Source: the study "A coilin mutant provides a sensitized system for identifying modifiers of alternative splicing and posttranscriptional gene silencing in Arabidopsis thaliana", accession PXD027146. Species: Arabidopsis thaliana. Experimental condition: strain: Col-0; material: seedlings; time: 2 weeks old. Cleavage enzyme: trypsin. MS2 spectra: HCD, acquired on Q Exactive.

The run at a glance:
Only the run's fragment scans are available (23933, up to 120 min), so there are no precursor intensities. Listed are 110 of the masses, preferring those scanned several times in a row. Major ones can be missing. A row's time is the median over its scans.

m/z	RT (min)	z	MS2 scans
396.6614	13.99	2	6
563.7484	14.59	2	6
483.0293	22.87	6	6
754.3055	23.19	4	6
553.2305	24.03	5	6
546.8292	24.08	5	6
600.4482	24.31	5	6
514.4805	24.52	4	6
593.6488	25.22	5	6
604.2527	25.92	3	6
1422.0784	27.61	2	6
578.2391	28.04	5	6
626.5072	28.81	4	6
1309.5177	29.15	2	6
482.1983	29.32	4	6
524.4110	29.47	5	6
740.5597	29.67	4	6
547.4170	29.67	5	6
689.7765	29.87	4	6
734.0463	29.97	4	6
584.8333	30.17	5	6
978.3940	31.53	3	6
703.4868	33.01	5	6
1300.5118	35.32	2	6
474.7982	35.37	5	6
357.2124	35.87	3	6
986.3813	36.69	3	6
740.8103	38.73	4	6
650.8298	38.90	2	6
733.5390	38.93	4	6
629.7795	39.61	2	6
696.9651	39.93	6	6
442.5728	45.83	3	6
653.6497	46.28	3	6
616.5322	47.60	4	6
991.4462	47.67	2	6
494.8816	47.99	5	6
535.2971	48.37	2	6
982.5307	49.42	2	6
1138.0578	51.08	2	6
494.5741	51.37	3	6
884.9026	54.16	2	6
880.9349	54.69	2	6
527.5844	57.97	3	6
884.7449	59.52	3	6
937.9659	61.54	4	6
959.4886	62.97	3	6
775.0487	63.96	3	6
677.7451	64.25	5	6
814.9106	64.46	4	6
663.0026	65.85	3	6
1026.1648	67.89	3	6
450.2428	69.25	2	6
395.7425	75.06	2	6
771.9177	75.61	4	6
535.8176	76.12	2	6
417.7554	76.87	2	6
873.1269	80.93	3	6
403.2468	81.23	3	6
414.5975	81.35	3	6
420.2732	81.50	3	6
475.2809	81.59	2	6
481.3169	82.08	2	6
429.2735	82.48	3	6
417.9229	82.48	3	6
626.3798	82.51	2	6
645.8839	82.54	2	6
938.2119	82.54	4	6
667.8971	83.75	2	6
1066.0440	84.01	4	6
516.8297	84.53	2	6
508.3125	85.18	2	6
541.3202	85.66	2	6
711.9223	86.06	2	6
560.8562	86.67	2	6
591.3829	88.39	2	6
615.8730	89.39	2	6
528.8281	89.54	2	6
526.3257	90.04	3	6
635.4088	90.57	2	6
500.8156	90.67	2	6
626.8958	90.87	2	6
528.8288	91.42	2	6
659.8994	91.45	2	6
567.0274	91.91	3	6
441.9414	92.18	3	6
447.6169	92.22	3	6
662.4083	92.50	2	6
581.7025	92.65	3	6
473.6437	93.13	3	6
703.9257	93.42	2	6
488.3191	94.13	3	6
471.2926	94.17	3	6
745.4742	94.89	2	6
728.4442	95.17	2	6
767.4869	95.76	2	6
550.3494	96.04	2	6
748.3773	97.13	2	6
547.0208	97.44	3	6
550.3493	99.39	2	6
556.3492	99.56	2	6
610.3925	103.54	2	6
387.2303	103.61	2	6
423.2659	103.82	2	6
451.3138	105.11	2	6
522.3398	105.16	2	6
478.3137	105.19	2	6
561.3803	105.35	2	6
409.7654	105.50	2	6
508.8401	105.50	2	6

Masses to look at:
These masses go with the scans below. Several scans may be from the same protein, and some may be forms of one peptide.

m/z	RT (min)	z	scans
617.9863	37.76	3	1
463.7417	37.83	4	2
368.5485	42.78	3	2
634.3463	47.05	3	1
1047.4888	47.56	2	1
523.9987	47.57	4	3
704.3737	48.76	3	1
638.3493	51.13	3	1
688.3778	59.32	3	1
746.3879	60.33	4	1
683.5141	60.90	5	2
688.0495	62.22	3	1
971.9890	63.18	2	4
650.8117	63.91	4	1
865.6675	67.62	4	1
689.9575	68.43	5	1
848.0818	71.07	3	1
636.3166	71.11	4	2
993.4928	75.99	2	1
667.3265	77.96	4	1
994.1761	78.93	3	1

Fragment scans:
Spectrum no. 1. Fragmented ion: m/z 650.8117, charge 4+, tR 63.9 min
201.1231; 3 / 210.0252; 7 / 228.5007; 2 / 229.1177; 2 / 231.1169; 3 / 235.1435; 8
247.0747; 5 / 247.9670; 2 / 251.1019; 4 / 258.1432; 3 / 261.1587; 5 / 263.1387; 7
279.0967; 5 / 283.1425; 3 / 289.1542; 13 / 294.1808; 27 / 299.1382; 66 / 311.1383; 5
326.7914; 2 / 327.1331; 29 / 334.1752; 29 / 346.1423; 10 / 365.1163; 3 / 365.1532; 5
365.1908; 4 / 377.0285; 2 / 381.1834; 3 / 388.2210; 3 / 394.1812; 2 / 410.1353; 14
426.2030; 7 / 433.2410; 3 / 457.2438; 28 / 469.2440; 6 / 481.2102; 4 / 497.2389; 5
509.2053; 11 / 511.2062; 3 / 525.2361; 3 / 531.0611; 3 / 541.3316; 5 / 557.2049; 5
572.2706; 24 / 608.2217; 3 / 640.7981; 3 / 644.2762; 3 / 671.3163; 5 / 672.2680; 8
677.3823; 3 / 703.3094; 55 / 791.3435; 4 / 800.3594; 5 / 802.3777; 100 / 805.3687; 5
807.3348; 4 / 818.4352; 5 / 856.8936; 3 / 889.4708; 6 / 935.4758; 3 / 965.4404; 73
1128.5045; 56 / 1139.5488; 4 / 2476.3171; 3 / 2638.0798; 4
Assignment: PFNAASYYYPKGIYYVMDYFK (0.85)
From: Myrosinase 1 (TGG1, P37702)
What each peak is:
- 231.12: internal VM
- 235.14: internal YV-CO
- 247.07: internal MD
- 251.10: internal SY
- 263.14: internal YV
- 279.10: internal DY
- 283.14: internal YF-CO
- 294.18: y(2)+
- 299.14: internal YY-CO
- 311.14: internal YF
- 327.13: internal YY
- 334.18: internal GIY
- 346.14: internal VMD
- 394.18: internal YVM
- 410.14: internal MDY
- 426.20: internal YYV
- 457.24: y(3)+
- 497.24: internal GIYY
- 509.21: internal YVMD
- 557.20: internal MDYF
- 572.27: y(4)+
- 640.80: y(10)-H2O++
- 671.32: b(12)-H2O++
- 703.31: y(5)+
- 802.38: y(6)+
- 965.44: y(7)+
- 1128.50: y(8)+

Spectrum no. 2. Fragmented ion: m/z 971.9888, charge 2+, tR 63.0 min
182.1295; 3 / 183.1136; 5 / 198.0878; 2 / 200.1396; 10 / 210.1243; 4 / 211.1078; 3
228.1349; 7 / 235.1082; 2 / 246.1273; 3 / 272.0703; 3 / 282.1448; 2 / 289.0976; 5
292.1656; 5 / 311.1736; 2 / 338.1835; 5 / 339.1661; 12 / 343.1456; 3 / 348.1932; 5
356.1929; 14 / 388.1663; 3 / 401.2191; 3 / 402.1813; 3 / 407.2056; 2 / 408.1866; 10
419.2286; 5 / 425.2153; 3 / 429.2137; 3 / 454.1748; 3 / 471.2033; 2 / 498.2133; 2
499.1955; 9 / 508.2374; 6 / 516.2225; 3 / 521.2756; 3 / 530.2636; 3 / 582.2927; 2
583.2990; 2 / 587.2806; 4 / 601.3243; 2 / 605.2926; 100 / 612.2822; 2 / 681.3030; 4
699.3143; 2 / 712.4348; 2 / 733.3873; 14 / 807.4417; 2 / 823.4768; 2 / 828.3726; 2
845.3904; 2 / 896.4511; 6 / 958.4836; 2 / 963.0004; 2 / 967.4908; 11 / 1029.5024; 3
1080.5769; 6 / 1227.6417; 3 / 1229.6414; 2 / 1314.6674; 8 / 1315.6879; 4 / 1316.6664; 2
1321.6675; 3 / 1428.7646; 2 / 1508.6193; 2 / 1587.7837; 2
Assignment: QVQC[+57.0215]ISFIAYKPPSFTG (0.99)
From: Ribulose bisphosphate carboxylase small subunit 1A, chloroplastic (RBCS-1A, P10795)
What each peak is:
- 200.14: a(2)+
- 210.12: b(2)-H2O+
- 211.11: b(2)-NH3+
- 228.13: b(2)+
- 235.11: internal SF
- 282.14: internal PPS
- 289.10: internal QC[+57.0215]
- 292.17: internal YK
- 338.18: b(3)-H2O+
- 339.17: b(3)-NH3+
- 348.19: internal ISF
- 356.19: b(3)+
- 388.17: internal VQC[+57.0215]
- 402.18: internal QC[+57.0215]I
- 419.23: internal SFIA
- 429.21: internal PPSF
- 498.21: b(4)-H2O+
- 499.20: b(4)-NH3+
- 508.24: y(5)+
- 516.22: b(4)+
- 530.26: internal PPSFT
- 587.28: y(6)-H2O+
- 605.29: y(6)+
- 612.28: b(5)-NH3+
- 699.31: b(6)-NH3+
- 733.39: y(7)+
- 845.39: b(7)-H2O+
- 896.45: y(8)+
- 958.48: b(8)-H2O+
- 967.49: y(9)+
- 1080.58: y(10)+
- 1227.64: y(11)+
- 1314.67: y(12)+
- 1321.67: b(11)-NH3+
- 1587.78: y(14)+

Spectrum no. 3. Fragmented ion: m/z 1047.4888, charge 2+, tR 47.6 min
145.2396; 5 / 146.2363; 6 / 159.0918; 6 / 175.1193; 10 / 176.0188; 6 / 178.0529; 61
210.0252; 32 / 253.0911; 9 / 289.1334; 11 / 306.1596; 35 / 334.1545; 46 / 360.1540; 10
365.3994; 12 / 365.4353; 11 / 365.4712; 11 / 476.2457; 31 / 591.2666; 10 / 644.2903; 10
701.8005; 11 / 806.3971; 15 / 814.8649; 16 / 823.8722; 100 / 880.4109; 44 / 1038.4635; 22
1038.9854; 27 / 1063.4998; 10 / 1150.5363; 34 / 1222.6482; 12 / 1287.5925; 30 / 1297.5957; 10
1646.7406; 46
Assignment: WFLPFDHSQESKDATER picked at isotope +1 (0.99)
From: Myrosinase 1 (TGG1, P37702)
What each peak is:
- 159.09: imm(W)
- 175.12: y(1)+
- 253.09: internal DH
- 306.16: a(2)+
- 334.15: b(2)+
- 360.15: internal PFD
- 476.25: y(4)+
- 591.27: y(5)+
- 644.29: b(10)++
- 701.80: y(12)++
- 806.40: b(6)+
- 814.86: y(14)-H2O++
- 823.87: y(14)++
- 880.41: y(15)++
- 1038.46: prec-NH3++
- 1063.50: y(9)+
- 1150.54: y(10)+
- 1287.59: b(10)+
- 1646.74: y(14)+

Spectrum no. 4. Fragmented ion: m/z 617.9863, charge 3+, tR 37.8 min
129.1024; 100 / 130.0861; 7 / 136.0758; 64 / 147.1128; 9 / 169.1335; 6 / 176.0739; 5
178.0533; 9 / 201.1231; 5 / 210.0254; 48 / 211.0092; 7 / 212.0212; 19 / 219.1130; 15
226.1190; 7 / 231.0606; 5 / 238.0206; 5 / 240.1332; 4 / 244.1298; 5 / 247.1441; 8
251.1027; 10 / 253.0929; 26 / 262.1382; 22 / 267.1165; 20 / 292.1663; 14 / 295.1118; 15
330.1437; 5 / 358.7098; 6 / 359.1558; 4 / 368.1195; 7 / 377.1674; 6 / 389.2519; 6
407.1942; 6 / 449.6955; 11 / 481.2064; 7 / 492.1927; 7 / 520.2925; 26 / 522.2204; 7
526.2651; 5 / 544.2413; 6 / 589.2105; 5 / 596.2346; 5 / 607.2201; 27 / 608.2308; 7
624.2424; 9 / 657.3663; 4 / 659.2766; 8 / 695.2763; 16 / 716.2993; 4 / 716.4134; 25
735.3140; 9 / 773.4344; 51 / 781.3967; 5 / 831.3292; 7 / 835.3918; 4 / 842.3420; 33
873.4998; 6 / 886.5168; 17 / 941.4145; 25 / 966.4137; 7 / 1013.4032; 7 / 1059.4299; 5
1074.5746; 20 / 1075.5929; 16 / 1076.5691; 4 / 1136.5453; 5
Assignment: YKDDQKGMIGPVMITR (0.99)
From: Myrosinase 1 (TGG1, P37702)
What each peak is:
- 136.08: imm(Y)
- 292.17: b(2)+
- 358.71: y(6)++
- 359.16: internal KDD
- 389.25: y(3)+
- 407.19: b(3)+
- 520.29: y(4)+
- 522.22: b(4)+
- 716.41: y(6)+
- 773.43: y(7)+
- 835.39: b(7)+
- 886.52: y(8)+
- 1074.57: y(10)+
- 1136.55: b(10)+
Further peaks fit a co-eluting peptide: YMVFAC[+57.0215]SDSR/2 at m/z 618.26, with b(2)+ 295.11, y(5)+ 624.24, y(6)+ 695.28, y(7)+ 842.34, y(8)+ 941.41

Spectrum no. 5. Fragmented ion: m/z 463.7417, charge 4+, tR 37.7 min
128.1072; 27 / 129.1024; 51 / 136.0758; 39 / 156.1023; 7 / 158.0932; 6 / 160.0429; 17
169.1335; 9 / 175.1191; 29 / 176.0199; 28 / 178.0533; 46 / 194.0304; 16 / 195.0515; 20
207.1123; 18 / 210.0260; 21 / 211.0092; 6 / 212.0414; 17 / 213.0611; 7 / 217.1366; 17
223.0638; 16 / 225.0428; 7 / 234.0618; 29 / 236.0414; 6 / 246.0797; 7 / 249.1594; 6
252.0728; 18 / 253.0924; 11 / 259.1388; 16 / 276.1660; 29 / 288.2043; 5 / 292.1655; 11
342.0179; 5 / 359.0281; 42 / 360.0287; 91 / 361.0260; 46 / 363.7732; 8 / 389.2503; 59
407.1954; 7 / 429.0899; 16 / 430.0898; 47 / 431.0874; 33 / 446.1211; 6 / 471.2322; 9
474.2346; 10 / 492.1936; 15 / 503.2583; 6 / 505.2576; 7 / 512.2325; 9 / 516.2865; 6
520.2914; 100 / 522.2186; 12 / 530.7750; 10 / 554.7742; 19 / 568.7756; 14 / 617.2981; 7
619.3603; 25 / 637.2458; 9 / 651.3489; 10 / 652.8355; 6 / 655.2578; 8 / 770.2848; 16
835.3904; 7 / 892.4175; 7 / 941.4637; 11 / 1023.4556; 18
Same neutral mass as scan 4, at another charge and at about the same time. Recurring here: scan 4's b(2)+, b(3)+, b(4)+, b(7)+, y(3)+ and y(4)+.
Assignment: YKDDQKGMIGPVMITR (0.98)
From: Myrosinase 1 (TGG1, P37702)
What each peak is:
- 136.08: imm(Y)
- 158.09: y(1)-NH3+
- 175.12: y(1)+
- 259.14: y(2)-NH3+
- 276.17: y(2)+
- 292.17: b(2)+
- 389.25: y(3)+
- 407.20: b(3)+
- 520.29: y(4)+
- 522.22: b(4)+
- 568.78: b(10)++
- 617.30: b(11)++
- 619.36: y(5)+
- 835.39: b(7)+

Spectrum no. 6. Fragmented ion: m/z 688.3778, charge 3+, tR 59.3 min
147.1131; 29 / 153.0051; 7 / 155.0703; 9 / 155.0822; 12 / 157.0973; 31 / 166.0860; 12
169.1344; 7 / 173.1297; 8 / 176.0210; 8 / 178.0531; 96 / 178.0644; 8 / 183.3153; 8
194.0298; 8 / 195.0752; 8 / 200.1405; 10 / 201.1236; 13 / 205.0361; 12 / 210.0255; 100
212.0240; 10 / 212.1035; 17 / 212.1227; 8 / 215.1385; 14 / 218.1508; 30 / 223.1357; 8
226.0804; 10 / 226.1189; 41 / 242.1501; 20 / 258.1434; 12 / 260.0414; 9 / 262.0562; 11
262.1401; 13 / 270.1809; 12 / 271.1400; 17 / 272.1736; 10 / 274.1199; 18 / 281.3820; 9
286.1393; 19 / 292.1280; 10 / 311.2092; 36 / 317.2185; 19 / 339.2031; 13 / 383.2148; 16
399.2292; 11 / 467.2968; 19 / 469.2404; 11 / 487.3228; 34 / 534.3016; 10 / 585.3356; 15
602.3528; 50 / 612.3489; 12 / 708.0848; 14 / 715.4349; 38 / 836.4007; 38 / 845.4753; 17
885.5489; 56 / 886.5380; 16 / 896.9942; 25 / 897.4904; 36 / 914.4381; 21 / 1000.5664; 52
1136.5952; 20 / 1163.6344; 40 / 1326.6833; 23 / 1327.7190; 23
Assignment: GVNPGAIKYYN[+0.9840]GLIDGLVAK (0.98)
From: Myrosinase 1 (TGG1, P37702)
What each peak is:
- 147.11: y(1)+
- 157.10: b(2)+
- 200.14: y(2)-H2O+
- 201.12: y(2)-NH3+
- 218.15: y(2)+
- 226.12: internal PGA
- 242.15: internal GAI
- 270.18: internal GLV
- 271.14: b(3)+
- 286.14: internal N[+0.9840]GL
- 317.22: y(3)+
- 339.20: internal PGAI
- 467.30: internal PGAIK
- 487.32: y(5)+
- 602.35: y(6)+
- 715.43: y(7)+
- 885.55: y(9)+
- 896.99: y(17)++
- 897.49: y(17)++ isotope
- 1000.57: y(10)+
- 1163.63: y(11)+
- 1326.68: y(12)+

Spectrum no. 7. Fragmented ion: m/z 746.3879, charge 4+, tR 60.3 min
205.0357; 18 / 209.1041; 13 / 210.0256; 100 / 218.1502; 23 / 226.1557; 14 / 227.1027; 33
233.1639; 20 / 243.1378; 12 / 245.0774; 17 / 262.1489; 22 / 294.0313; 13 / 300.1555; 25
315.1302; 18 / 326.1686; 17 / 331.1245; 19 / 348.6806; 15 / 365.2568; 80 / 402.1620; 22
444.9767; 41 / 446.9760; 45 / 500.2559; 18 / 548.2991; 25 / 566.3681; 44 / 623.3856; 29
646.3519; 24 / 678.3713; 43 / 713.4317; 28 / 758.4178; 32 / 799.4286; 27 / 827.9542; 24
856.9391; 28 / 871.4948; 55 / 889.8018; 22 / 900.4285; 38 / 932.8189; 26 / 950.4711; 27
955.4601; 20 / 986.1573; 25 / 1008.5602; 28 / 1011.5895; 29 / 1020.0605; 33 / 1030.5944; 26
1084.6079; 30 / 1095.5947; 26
Assignment: NAESNAEVKGLDVDALFISHIQVNQAAK picked at isotope +1 (0.85); else NAESN[+0.9840]AEVKGLDVDALFISHIQVNQAAK (0.05)
From: Large ribosomal subunit protein uL22z (RPL17A, Q93VI3) (or a close relative)
What each peak is, assuming the first:
- 218.15: y(2)+
- 300.16: internal AEV
- 315.13: b(3)+
- 331.12: internal ESN
- 402.16: b(4)+
- 548.30: y(10)++
- 678.37: y(12)++
- 758.42: y(7)+
- 827.95: y(15)++
- 871.49: y(8)+
- 889.80: y(25)+++
- 932.82: y(26)+++
- 1008.56: y(9)+
- 1020.06: y(19)++
- 1095.59: y(10)+

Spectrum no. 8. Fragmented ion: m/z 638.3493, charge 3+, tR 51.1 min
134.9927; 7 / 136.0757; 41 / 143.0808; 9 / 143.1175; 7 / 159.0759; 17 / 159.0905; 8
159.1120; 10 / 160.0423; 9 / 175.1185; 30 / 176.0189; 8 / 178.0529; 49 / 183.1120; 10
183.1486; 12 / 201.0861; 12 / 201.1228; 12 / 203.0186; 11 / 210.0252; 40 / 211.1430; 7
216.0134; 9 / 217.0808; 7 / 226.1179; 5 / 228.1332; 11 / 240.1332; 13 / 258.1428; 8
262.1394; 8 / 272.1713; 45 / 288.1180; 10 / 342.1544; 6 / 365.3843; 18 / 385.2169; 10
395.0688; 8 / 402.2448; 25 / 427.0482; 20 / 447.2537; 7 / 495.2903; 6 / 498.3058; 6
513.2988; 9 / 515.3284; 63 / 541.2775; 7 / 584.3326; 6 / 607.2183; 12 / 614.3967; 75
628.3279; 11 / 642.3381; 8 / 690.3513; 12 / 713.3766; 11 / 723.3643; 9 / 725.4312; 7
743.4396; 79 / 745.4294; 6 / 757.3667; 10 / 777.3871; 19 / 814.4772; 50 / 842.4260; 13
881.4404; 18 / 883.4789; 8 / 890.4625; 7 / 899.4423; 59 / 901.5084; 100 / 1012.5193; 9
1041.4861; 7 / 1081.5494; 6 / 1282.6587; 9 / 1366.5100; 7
Assignment: AAEKLAEEGISAEVINLR (0.99)
From: Pyruvate dehydrogenase E1 component subunit beta-1, mitochondrial (PDH2, Q38799)
What each peak is:
- 143.08: b(2)+
- 159.08: internal SA
- 175.12: y(1)+
- 183.11: internal IS-H2O
- 201.09: internal AE
- 201.12: internal IS
- 228.13: internal IN
- 240.13: internal EK-H2O
- 258.14: internal EK
- 288.12: internal SAE
- 385.22: y(3)-NH3+
- 402.24: y(3)+
- 495.29: b(5)-H2O+
- 498.31: y(4)-NH3+
- 513.30: b(5)+
- 515.33: y(4)+
- 541.28: b(11)-H2O++
- 584.33: b(6)+
- 614.40: y(5)+
- 713.38: b(7)+
- 725.43: y(6)-H2O+
- 743.44: y(6)+
- 814.48: y(7)+
- 842.43: b(8)+
- 881.44: b(9)-H2O+
- 899.44: b(9)+
- 901.51: y(8)+
- 1012.52: b(10)+
- 1081.55: b(11)-H2O+

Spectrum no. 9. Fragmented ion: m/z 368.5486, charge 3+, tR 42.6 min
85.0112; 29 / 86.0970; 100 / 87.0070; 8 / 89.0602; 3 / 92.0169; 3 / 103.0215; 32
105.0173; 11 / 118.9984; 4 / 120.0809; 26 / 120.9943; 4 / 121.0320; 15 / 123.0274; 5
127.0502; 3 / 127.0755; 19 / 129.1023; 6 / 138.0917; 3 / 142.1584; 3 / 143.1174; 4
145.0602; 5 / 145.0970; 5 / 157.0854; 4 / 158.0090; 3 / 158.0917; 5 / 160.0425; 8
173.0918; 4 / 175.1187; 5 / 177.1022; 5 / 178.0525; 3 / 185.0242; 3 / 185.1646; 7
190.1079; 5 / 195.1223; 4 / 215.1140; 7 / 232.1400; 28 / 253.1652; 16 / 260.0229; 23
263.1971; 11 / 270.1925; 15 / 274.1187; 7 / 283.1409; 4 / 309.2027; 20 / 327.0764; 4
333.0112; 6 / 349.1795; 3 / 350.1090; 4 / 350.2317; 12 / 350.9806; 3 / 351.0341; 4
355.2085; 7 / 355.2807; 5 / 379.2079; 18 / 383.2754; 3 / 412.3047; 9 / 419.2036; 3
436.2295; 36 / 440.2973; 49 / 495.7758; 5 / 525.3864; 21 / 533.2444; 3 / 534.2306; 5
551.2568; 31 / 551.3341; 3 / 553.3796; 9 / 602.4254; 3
Assignment: LADRVLGFGR (0.99)
From: Pectate lyase (AN1_LOCUS1561, A0A654EBD6)
What each peak is:
- 86.10: imm(L/I)
- 120.08: imm(F)
- 158.09: y(1)-NH3+
- 175.12: y(1)+
- 190.11: y(3)++
- 215.11: y(2)-NH3+
- 232.14: y(2)+
- 379.21: y(3)+
- 419.20: y(4)-NH3+
- 436.23: y(4)+
- 495.78: y(9)++

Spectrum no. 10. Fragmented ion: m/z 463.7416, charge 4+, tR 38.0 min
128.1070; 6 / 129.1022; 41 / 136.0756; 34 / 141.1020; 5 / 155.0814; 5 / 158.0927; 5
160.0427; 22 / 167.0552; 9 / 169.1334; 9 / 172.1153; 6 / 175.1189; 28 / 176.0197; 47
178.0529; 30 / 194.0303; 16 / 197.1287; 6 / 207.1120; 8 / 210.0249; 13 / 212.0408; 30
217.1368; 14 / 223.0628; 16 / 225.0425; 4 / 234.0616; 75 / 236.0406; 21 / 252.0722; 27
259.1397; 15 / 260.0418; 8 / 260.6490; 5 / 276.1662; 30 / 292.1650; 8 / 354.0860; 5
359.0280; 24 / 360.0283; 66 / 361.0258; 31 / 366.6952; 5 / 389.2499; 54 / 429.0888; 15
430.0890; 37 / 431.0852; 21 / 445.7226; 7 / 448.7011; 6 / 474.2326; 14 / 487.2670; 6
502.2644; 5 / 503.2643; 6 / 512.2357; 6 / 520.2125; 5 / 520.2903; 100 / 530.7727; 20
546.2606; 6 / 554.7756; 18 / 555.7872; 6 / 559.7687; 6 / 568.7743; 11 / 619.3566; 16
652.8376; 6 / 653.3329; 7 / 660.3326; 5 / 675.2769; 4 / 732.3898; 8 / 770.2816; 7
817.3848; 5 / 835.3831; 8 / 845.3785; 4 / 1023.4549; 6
The same neutral mass as scan 4, in a different charge state and at about the same time. Shared peaks include that scan's b(2)+, y(3)+ and y(4)+.
Assignment: YKDDQKGMIGPVMITR (0.98)
From: Myrosinase 1 (TGG1, P37702)
What each peak is:
- 136.08: imm(Y)
- 158.09: y(1)-NH3+
- 175.12: y(1)+
- 259.14: y(2)-NH3+
- 260.65: y(4)++
- 276.17: y(2)+
- 292.17: b(2)+
- 389.25: y(3)+
- 503.26: y(4)-NH3+
- 520.29: y(4)+
- 559.77: b(10)-H2O++
- 568.77: b(10)++
- 619.36: y(5)+
- 817.38: b(7)-H2O+

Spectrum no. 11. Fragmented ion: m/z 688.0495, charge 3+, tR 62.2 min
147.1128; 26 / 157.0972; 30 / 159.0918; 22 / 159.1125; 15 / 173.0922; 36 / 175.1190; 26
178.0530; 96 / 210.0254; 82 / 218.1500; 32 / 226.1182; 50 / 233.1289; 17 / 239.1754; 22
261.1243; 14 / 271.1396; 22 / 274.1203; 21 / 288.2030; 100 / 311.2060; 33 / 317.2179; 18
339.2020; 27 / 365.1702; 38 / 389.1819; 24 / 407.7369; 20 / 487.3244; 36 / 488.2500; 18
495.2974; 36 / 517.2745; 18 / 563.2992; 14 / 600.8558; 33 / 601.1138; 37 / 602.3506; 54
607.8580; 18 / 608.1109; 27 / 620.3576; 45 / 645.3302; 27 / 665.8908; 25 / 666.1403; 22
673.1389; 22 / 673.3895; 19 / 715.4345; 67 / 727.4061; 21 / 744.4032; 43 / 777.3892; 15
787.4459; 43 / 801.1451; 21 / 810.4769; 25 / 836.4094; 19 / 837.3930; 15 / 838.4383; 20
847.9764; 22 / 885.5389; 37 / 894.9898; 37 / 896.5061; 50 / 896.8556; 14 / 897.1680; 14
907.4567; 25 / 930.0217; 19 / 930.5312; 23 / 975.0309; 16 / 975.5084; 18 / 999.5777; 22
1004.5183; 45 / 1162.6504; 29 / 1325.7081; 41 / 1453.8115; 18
Relative to scan 6, this peptide measures about 0.98 Da lighter. Recurring here: that scan's b(3)+, y(1)+, y(2)+, y(3)+, y(5)+, y(6)+, y(7)+ and y(9)+. Shifted by that mass, divided by the ion's charge: that scan's y(10)+ to 999.58, y(11)+ to 1162.65, y(12)+ to 1325.71, y(17)++ to 896.51.
Assignment: GVNPGAIKYYNGLIDGLVAK (0.99)
From: Myrosinase 1 (TGG1, P37702)
What each peak is:
- 147.11: y(1)+
- 157.10: b(2)+
- 159.11: y(3)++
- 218.15: y(2)+
- 226.12: internal PGA
- 271.14: b(3)+
- 317.22: y(3)+
- 339.20: internal PGAI
- 487.32: y(5)+
- 602.35: y(6)+
- 715.43: y(7)+
- 727.41: y(13)++
- 847.98: y(16)++
- 885.54: y(9)+
- 896.51: y(17)++
- 999.58: y(10)+
- 1162.65: y(11)+
- 1325.71: y(12)+
- 1453.81: y(13)+

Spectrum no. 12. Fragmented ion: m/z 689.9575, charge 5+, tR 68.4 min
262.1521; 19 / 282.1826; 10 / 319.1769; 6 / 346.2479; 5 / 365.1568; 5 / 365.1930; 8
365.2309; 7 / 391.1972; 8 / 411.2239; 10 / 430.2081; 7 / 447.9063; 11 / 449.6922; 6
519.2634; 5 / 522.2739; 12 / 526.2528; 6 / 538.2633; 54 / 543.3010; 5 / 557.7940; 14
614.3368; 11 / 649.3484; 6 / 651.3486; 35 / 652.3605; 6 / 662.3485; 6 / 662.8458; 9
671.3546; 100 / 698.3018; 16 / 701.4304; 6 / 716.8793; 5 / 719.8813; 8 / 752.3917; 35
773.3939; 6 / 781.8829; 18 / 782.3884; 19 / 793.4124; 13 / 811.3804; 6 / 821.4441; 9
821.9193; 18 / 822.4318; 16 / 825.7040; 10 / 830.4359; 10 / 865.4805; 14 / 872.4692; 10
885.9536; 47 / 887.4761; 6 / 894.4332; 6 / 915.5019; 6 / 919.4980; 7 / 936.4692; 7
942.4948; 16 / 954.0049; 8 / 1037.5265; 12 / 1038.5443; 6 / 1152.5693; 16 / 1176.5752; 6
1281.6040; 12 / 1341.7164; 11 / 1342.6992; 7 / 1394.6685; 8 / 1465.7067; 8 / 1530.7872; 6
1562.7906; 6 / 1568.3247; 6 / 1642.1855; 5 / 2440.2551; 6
Assignment: AGAHKQEAHLALNPFGQIPALEDGDLTLFESR (0.99)
From: Glutathione S-transferase F8, chloroplastic (GSTF8, Q96266)
What each peak is:
- 262.15: y(2)+
- 282.18: internal IPA
- 391.20: y(3)+
- 411.22: internal PALE
- 430.21: internal PFGQ
- 447.91: b(13)+++
- 519.26: y(9)++
- 522.27: b(10)++
- 526.25: internal PALED
- 538.26: y(4)+
- 557.79: b(11)++
- 614.34: b(12)++
- 651.35: y(5)+
- 662.35: b(13)-H2O++
- 662.85: b(13)-NH3++
- 671.35: b(13)++
- 719.88: b(14)++
- 752.39: y(6)+
- 781.88: y(14)++
- 782.39: y(14)++ isotope
- 793.41: b(15)++
- 821.92: b(16)++
- 865.48: y(7)+
- 885.95: b(17)++
- 942.49: b(18)++
- 1037.53: y(9)+
- 1152.57: y(10)+
- 1281.60: y(11)+
- 1341.72: b(13)+
- 1394.67: y(12)+
- 1465.71: y(13)+
- 1562.79: y(14)+

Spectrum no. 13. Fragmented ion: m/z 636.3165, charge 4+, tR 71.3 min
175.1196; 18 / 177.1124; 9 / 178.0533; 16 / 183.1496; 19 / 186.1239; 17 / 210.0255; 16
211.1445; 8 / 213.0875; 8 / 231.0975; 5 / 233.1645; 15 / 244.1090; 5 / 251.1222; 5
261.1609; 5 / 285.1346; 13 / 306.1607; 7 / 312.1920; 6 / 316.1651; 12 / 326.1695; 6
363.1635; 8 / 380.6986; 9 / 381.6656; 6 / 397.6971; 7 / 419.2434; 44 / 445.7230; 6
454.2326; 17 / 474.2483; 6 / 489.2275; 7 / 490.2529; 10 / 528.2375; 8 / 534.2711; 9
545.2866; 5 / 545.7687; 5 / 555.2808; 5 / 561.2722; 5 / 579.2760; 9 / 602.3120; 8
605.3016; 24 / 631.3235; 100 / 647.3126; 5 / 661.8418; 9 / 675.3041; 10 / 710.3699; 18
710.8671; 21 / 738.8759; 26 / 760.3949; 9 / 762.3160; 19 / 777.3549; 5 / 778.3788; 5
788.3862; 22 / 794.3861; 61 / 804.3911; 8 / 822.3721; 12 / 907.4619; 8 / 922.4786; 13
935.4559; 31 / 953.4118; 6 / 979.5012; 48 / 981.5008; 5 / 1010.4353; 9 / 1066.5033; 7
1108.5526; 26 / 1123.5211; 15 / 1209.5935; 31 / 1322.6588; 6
Assignment: IFFHGWFMGPLTEGKYPDIMR (0.99)
From: Myrosinase 1 (TGG1, P37702)
What each peak is:
- 175.12: y(1)+
- 183.15: internal PL-CO
- 186.12: internal GK
- 211.14: internal PL
- 213.09: internal PD
- 231.10: internal TE
- 233.16: a(2)+
- 244.11: internal GW
- 261.16: b(2)+
- 285.13: internal FH
- 306.16: y(2)+
- 312.19: internal PLT
- 316.17: y(5)++
- 326.17: internal PDI
- 397.70: y(6)++
- 419.24: y(3)+
- 489.23: internal FFHG
- 490.25: y(8)++
- 528.24: internal FHGW
- 534.27: y(4)+
- 545.29: b(4)+
- 545.77: y(9)-H2O++
- 602.31: b(5)+
- 605.30: y(10)++
- 631.32: y(5)+
- 661.84: y(11)++
- 710.37: y(12)++
- 710.87: y(12)++ isotope
- 738.88: y(13)++
- 760.39: a(6)+
- 777.35: y(6)-NH3+
- 788.39: b(6)+
- 794.39: y(6)+
- 804.39: y(14)++
- 907.46: a(7)+
- 922.48: y(7)+
- 935.46: b(7)+
- 979.50: y(8)+
- 1066.50: b(8)+
- 1108.55: y(9)+
- 1123.52: b(9)+
- 1209.59: y(10)+
- 1322.66: y(11)+

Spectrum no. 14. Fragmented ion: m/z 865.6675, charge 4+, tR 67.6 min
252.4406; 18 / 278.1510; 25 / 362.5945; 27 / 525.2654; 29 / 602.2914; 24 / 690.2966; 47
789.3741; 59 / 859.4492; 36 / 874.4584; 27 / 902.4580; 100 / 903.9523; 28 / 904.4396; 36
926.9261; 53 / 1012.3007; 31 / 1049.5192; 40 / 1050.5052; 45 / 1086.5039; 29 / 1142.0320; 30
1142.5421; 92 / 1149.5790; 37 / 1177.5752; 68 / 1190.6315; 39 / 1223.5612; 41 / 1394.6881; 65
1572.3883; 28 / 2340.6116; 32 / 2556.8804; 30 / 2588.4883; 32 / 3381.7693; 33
Assignment: FRC[+57.0215]PEVLFQPSFVGMEAAGIHETTYNSIMK (0.90)
From: Actin-2 (ACT2, Q96292) (or a close relative)
What each peak is:
- 278.15: y(2)+
- 525.27: b(8)++
- 690.30: b(5)+
- 789.37: b(6)+
- 874.46: a(7)+
- 902.46: b(7)+
- 926.93: y(17)++
- 1049.52: b(8)+
- 1086.50: y(9)+
- 1142.03: y(21)++
- 1149.58: a(9)+
- 1177.58: b(9)+
- 1223.56: y(10)+

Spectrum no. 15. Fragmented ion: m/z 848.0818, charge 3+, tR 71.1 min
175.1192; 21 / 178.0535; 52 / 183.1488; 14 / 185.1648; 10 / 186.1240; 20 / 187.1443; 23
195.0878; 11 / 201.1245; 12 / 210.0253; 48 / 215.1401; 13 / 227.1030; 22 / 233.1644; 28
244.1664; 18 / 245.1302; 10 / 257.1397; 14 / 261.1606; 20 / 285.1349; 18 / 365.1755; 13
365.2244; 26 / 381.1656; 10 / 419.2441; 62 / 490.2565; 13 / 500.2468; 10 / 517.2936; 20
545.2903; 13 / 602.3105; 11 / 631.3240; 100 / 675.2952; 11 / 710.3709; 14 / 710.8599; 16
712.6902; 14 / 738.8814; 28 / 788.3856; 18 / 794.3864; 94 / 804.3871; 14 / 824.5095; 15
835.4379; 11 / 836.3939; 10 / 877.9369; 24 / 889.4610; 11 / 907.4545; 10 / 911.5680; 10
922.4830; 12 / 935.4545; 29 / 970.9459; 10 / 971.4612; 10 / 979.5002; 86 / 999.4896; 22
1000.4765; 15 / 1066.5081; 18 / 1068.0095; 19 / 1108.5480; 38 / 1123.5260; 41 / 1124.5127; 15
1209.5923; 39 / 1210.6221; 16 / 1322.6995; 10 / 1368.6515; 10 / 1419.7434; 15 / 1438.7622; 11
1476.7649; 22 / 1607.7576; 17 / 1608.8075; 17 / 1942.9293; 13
Same neutral mass as scan 13, in a different charge state and at about the same time. Shared peaks include scan 13's y(7)+, y(8)+, y(8)++, y(9)+, y(10)+, y(12)++, y(13)++ and y(14)++.
Assignment: IFFHGWFMGPLTEGKYPDIMR (0.99)
From: Myrosinase 1 (TGG1, P37702)
What each peak is:
- 175.12: y(1)+
- 186.12: internal GK
- 187.14: internal LT-CO
- 195.09: internal HG
- 215.14: internal LT
- 233.16: a(2)+
- 245.13: internal IM
- 257.14: internal FH-CO
- 261.16: b(2)+
- 285.13: internal FH
- 381.17: internal HGW
- 419.24: y(3)+
- 490.26: y(8)++
- 517.29: a(4)+
- 545.29: b(4)+
- 602.31: b(5)+
- 631.32: y(5)+
- 710.37: y(12)++
- 738.88: y(13)++
- 788.39: b(6)+
- 794.39: y(6)+
- 804.39: y(14)++
- 877.94: y(15)++
- 922.48: y(7)+
- 935.45: b(7)+
- 979.50: y(8)+
- 999.49: y(17)++
- 1066.51: b(8)+
- 1068.01: y(18)++
- 1108.55: y(9)+
- 1123.53: b(9)+
- 1209.59: y(10)+
- 1322.70: y(11)+
- 1419.74: y(12)+
- 1476.76: y(13)+

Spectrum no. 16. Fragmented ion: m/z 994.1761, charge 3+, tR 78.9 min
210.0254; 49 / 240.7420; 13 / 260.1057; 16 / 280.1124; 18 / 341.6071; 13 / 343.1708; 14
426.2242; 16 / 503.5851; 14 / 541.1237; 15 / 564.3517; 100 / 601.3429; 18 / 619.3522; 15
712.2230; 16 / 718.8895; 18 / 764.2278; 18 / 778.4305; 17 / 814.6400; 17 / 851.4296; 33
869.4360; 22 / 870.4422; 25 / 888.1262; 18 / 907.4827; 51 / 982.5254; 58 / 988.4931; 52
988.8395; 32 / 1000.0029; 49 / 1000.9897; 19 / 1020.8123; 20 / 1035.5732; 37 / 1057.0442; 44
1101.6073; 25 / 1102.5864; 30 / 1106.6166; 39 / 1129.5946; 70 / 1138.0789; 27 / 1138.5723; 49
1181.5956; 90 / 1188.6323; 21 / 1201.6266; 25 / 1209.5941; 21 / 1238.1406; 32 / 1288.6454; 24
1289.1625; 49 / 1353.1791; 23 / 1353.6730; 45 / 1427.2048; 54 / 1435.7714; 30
Assignment: KFETLSYLPDLTDSELAKEVDYLIR and a sodium ion in place of a proton (+21.982 Da), position not fixed by the fragments (0.90)
From: Ribulose bisphosphate carboxylase small subunit 1A, chloroplastic (RBCS-1A, P10795)
What each peak is:
- 426.22: b(7)-H2O++
- 564.35: y(4)+
- 601.34: b(5)-H2O+
- 619.35: b(5)+
- 778.43: y(6)+
- 851.43: b(7)-H2O+
- 869.44: b(7)+
- 907.48: y(7)+
- 982.53: b(8)+
- 988.49: prec-NH3+++
- 1000.00: y(17)++
- 1035.57: y(8)+
- 1106.62: y(9)+
- 1138.08: y(19)++
- 1138.57: y(19)++ isotope
- 1181.60: y(20)++
- 1238.14: y(21)++
- 1288.65: y(22)++
- 1353.18: y(23)++
- 1353.67: y(23)++ isotope
- 1435.77: y(12)+

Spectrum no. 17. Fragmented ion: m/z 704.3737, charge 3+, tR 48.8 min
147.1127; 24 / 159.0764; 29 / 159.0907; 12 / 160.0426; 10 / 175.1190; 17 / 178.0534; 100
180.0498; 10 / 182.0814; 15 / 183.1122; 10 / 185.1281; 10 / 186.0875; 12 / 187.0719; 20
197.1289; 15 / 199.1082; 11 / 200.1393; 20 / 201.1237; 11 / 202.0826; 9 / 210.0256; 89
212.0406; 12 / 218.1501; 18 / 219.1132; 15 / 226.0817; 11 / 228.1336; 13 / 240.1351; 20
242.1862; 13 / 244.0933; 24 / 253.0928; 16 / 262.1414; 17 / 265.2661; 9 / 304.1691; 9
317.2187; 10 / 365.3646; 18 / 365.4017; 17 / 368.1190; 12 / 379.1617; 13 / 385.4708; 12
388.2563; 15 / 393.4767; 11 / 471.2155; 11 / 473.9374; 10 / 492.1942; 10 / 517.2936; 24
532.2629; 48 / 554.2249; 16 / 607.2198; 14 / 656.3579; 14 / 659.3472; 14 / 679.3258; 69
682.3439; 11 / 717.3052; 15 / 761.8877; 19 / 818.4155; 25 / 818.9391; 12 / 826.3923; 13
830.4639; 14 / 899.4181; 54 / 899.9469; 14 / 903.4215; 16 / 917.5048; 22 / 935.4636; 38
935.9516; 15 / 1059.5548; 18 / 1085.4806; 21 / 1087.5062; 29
Assignment: LKAFEKFDNTSEALEAVAK (0.99)
From: Probable nucleolar protein 5-2 (NOP5-2, Q9MAB3)
What each peak is:
- 147.11: y(1)+
- 200.14: y(2)-H2O+
- 201.12: y(2)-NH3+
- 218.15: y(2)+
- 242.19: b(2)+
- 317.22: y(3)+
- 388.26: y(4)+
- 517.29: y(5)+
- 761.89: y(14)++
- 830.46: y(8)+
- 899.95: y(16)++
- 917.50: y(9)+
- 935.46: y(17)++

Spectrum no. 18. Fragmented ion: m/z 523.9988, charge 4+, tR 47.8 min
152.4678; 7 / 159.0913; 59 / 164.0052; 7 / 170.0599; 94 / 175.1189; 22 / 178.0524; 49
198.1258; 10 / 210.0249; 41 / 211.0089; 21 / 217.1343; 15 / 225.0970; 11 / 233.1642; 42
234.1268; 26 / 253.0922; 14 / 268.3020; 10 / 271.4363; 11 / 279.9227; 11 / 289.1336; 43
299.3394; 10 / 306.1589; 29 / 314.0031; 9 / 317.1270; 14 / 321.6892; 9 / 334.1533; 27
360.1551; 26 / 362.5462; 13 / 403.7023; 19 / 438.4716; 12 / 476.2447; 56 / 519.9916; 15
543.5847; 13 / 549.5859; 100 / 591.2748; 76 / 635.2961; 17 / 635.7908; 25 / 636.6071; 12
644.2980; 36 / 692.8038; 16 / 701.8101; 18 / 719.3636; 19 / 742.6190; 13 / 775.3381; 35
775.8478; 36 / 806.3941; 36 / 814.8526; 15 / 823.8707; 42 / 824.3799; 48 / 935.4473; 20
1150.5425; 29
Assignment: WFLPFDHSQESKDATER (0.99)
From: Myrosinase 1 (TGG1, P37702)
What each peak is:
- 159.09: imm(W)
- 175.12: y(1)+
- 225.10: internal HS
- 253.09: internal DH
- 306.16: a(2)+
- 334.15: b(2)+
- 360.16: internal PFD
- 403.70: y(7)++
- 476.24: y(4)+
- 549.59: y(14)+++
- 591.27: y(5)+
- 635.30: b(10)-H2O++
- 635.79: b(10)-NH3++
- 644.30: b(10)++
- 692.80: y(12)-H2O++
- 701.81: y(12)++
- 719.36: y(6)+
- 775.34: y(13)++
- 806.39: b(6)+
- 814.85: y(14)-H2O++
- 823.87: y(14)++
- 824.38: y(14)++ isotope
- 935.45: y(8)+
- 1150.54: y(10)+

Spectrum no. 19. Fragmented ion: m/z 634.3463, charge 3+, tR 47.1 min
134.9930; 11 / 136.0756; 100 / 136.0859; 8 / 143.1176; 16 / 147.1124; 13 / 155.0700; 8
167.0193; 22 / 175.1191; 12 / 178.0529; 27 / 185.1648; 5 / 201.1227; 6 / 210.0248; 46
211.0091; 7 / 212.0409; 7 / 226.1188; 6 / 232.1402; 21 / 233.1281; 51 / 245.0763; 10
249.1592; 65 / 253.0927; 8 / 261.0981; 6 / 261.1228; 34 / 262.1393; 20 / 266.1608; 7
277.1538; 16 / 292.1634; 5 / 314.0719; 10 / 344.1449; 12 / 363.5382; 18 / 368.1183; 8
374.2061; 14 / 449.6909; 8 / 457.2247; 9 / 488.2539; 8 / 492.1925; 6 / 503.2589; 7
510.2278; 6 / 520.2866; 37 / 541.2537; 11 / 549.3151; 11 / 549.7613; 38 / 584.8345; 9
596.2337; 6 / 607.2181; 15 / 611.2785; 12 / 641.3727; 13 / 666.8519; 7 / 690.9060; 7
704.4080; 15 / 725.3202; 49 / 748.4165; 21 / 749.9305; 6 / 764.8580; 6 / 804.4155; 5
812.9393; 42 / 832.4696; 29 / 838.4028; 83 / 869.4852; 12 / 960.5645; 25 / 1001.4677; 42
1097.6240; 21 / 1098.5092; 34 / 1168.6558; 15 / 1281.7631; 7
Assignment: YLEDVIAHKQAIPFTR (0.99)
From: Large ribosomal subunit protein uL22z (RPL17A, Q93VI3) (or a close relative)
What each peak is:
- 136.08: imm(Y)
- 175.12: y(1)+
- 249.16: a(2)+
- 277.15: b(2)+
- 344.14: internal EDV
- 503.26: y(4)-NH3+
- 520.29: y(4)+
- 549.32: y(9)++
- 584.83: y(10)++
- 641.37: y(11)++
- 690.91: y(12)++
- 704.41: y(6)+
- 748.42: y(13)++
- 804.42: b(7)+
- 812.94: y(14)++
- 832.47: y(7)+
- 869.49: y(15)++
- 960.56: y(8)+
- 1097.62: y(9)+
- 1168.66: y(10)+
- 1281.76: y(11)+
Further peaks fit a co-eluting peptide: GIPYLNTYDGR/2 at m/z 634.82, with y(2)+ 232.14, y(4)+ 510.23, y(5)+ 611.28, y(6)+ 725.32, y(7)+ 838.40, y(8)+ 1001.47

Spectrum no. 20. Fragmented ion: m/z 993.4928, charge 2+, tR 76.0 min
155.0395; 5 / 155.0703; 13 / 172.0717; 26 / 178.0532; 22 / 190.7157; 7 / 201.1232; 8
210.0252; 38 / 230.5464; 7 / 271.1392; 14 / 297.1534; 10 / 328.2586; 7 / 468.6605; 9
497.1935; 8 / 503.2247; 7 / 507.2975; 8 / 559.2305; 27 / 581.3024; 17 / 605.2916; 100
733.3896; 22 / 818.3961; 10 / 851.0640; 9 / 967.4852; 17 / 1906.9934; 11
Assignment: [+43.0058]-QVQC[+57.0215]ISFIAYKPPSFTG (0.40)
From: Ribulose bisphosphate carboxylase small subunit 1A, chloroplastic (RBCS-1A, P10795), if the peptide is right
What each peak is:
- 172.07: b(1)+
- 201.12: internal IS
- 271.14: b(2)+
- 559.23: b(4)+
- 605.29: y(6)+
- 733.39: y(7)+
- 967.49: y(9)+

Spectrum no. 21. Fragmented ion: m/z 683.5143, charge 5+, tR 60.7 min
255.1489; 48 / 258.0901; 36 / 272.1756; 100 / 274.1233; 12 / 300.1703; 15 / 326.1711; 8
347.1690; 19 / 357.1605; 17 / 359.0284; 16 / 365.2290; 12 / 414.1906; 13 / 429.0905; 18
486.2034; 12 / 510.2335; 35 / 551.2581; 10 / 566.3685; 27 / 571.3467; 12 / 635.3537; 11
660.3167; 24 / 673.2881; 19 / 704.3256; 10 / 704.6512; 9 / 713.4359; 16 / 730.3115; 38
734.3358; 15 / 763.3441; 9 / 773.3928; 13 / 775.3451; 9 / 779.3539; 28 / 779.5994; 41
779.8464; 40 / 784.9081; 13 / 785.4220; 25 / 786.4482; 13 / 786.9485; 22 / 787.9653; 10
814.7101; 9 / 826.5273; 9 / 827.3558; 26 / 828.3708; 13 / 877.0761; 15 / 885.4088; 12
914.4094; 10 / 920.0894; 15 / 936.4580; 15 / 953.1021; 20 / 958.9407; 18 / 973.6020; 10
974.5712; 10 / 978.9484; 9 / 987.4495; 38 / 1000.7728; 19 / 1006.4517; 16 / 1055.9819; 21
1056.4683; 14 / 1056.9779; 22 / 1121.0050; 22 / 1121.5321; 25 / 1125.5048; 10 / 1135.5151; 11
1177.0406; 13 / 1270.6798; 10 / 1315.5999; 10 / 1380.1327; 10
Assignment: WIPC[+57.0215]VEFELEHGFVYREHGNSPGYYDGR (0.99)
From: Ribulose bisphosphate carboxylase small subunit 1A, chloroplastic (RBCS-1A, P10795)
What each peak is:
- 272.18: a(2)+
- 300.17: b(2)+
- 347.17: y(3)+
- 357.16: internal PC[+57.0215]V
- 414.19: y(7)++
- 486.20: internal PC[+57.0215]VE
- 510.23: y(4)+
- 673.29: y(5)+
- 704.33: y(18)+++
- 730.31: y(6)+
- 827.36: y(7)+
- 877.08: y(22)+++
- 885.41: y(15)++
- 914.41: y(8)+
- 920.09: y(23)+++
- 953.10: y(24)+++
- 958.94: y(16)++
- 978.95: y(17)-NH3++
- 987.45: y(17)++
- 1006.45: y(25)+++
- 1055.98: y(18)++
- 1177.04: y(20)++

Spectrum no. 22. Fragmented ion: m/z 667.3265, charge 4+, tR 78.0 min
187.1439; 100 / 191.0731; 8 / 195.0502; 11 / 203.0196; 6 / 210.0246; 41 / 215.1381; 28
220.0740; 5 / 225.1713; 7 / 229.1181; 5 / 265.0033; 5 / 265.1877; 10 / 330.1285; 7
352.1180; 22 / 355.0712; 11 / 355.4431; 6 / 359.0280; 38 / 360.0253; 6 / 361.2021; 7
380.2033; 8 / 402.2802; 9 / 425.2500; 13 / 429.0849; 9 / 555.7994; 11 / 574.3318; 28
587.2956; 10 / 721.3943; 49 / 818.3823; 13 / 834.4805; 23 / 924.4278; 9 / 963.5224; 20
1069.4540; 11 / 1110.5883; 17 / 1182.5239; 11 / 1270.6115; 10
Assignment: TIVDDFKDYADLC[+57.0215]FELFGDRVK (0.90)
From: Myrosinase 1 (TGG1, P37702)
What each peak is:
- 187.14: a(2)+
- 215.14: b(2)+
- 229.12: internal DL
- 330.13: internal VDD
- 361.20: y(6)++
- 402.28: y(3)+
- 555.80: y(9)++
- 574.33: y(5)+
- 721.39: y(6)+
- 834.48: y(7)+
- 924.43: y(15)++
- 963.52: y(8)+
- 1110.59: y(9)+
- 1270.61: y(10)+

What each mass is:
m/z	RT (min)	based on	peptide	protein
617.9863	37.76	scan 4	YKDDQKGMIGPVMITR	TGG1
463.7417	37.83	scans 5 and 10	YKDDQKGMIGPVMITR	TGG1
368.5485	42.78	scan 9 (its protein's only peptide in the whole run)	LADRVLGFGR	Pectate lyase (A0A654EBD6) (rests on one peptide)
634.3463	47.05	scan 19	YLEDVIAHKQAIPFTR	RPL17A (or a close relative)
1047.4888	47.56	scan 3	WFLPFDHSQESKDATER picked at isotope +1	TGG1
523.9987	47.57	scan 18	WFLPFDHSQESKDATER	TGG1
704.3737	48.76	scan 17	LKAFEKFDNTSEALEAVAK	NOP5-2
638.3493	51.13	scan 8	AAEKLAEEGISAEVINLR	PDH2
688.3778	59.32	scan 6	GVNPGAIKYYN[+0.9840]GLIDGLVAK	TGG1
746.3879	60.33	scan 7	NAESNAEVKGLDVDALFISHIQVNQAAK picked at isotope +1	RPL17A (or a close relative)
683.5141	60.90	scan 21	WIPC[+57.0215]VEFELEHGFVYREHGNSPGYYDGR	RBCS-1A
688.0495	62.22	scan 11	GVNPGAIKYYNGLIDGLVAK	TGG1
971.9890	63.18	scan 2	QVQC[+57.0215]ISFIAYKPPSFTG	RBCS-1A
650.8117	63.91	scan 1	PFNAASYYYPKGIYYVMDYFK	TGG1
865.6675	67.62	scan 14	FRC[+57.0215]PEVLFQPSFVGMEAAGIHETTYNSIMK	ACT2 (or a close relative)
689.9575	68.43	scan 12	AGAHKQEAHLALNPFGQIPALEDGDLTLFESR	GSTF8
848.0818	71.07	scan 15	IFFHGWFMGPLTEGKYPDIMR	TGG1
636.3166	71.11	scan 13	IFFHGWFMGPLTEGKYPDIMR	TGG1
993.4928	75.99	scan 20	[+43.0058]-QVQC[+57.0215]ISFIAYKPPSFTG (only a guess)	RBCS-1A, if the peptide is right
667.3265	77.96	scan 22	TIVDDFKDYADLC[+57.0215]FELFGDRVK	TGG1
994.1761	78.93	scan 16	KFETLSYLPDLTDSELAKEVDYLIR with a sodium ion in place of a proton (+21.982 Da) (unlocalised)	RBCS-1A

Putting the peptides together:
- Scans 1, 3, 4, 5, 6, 10, 11, 13, 15, 18 and 22: 6 peptides of Myrosinase 1 (TGG1, P37702). These scans cover residues 130-149, 177-198, 263-295, 298-318 and 388-408 of its 541 residues.
- Scans 2, 16 and 21: 3 peptides of Ribulose bisphosphate carboxylase small subunit 1A, chloroplastic (RBCS-1A, P10795). These scans cover residues 66-90, 93-120 and 164-180 of its 180 residues. Scan 20 may belong here too.
- Scans 7 and 19: 2 peptides of Large ribosomal subunit protein uL22z (RPL17A, Q93VI3). These scans cover residues 47-62 and 98-125 of its 176 residues. Each could also come from a close relative.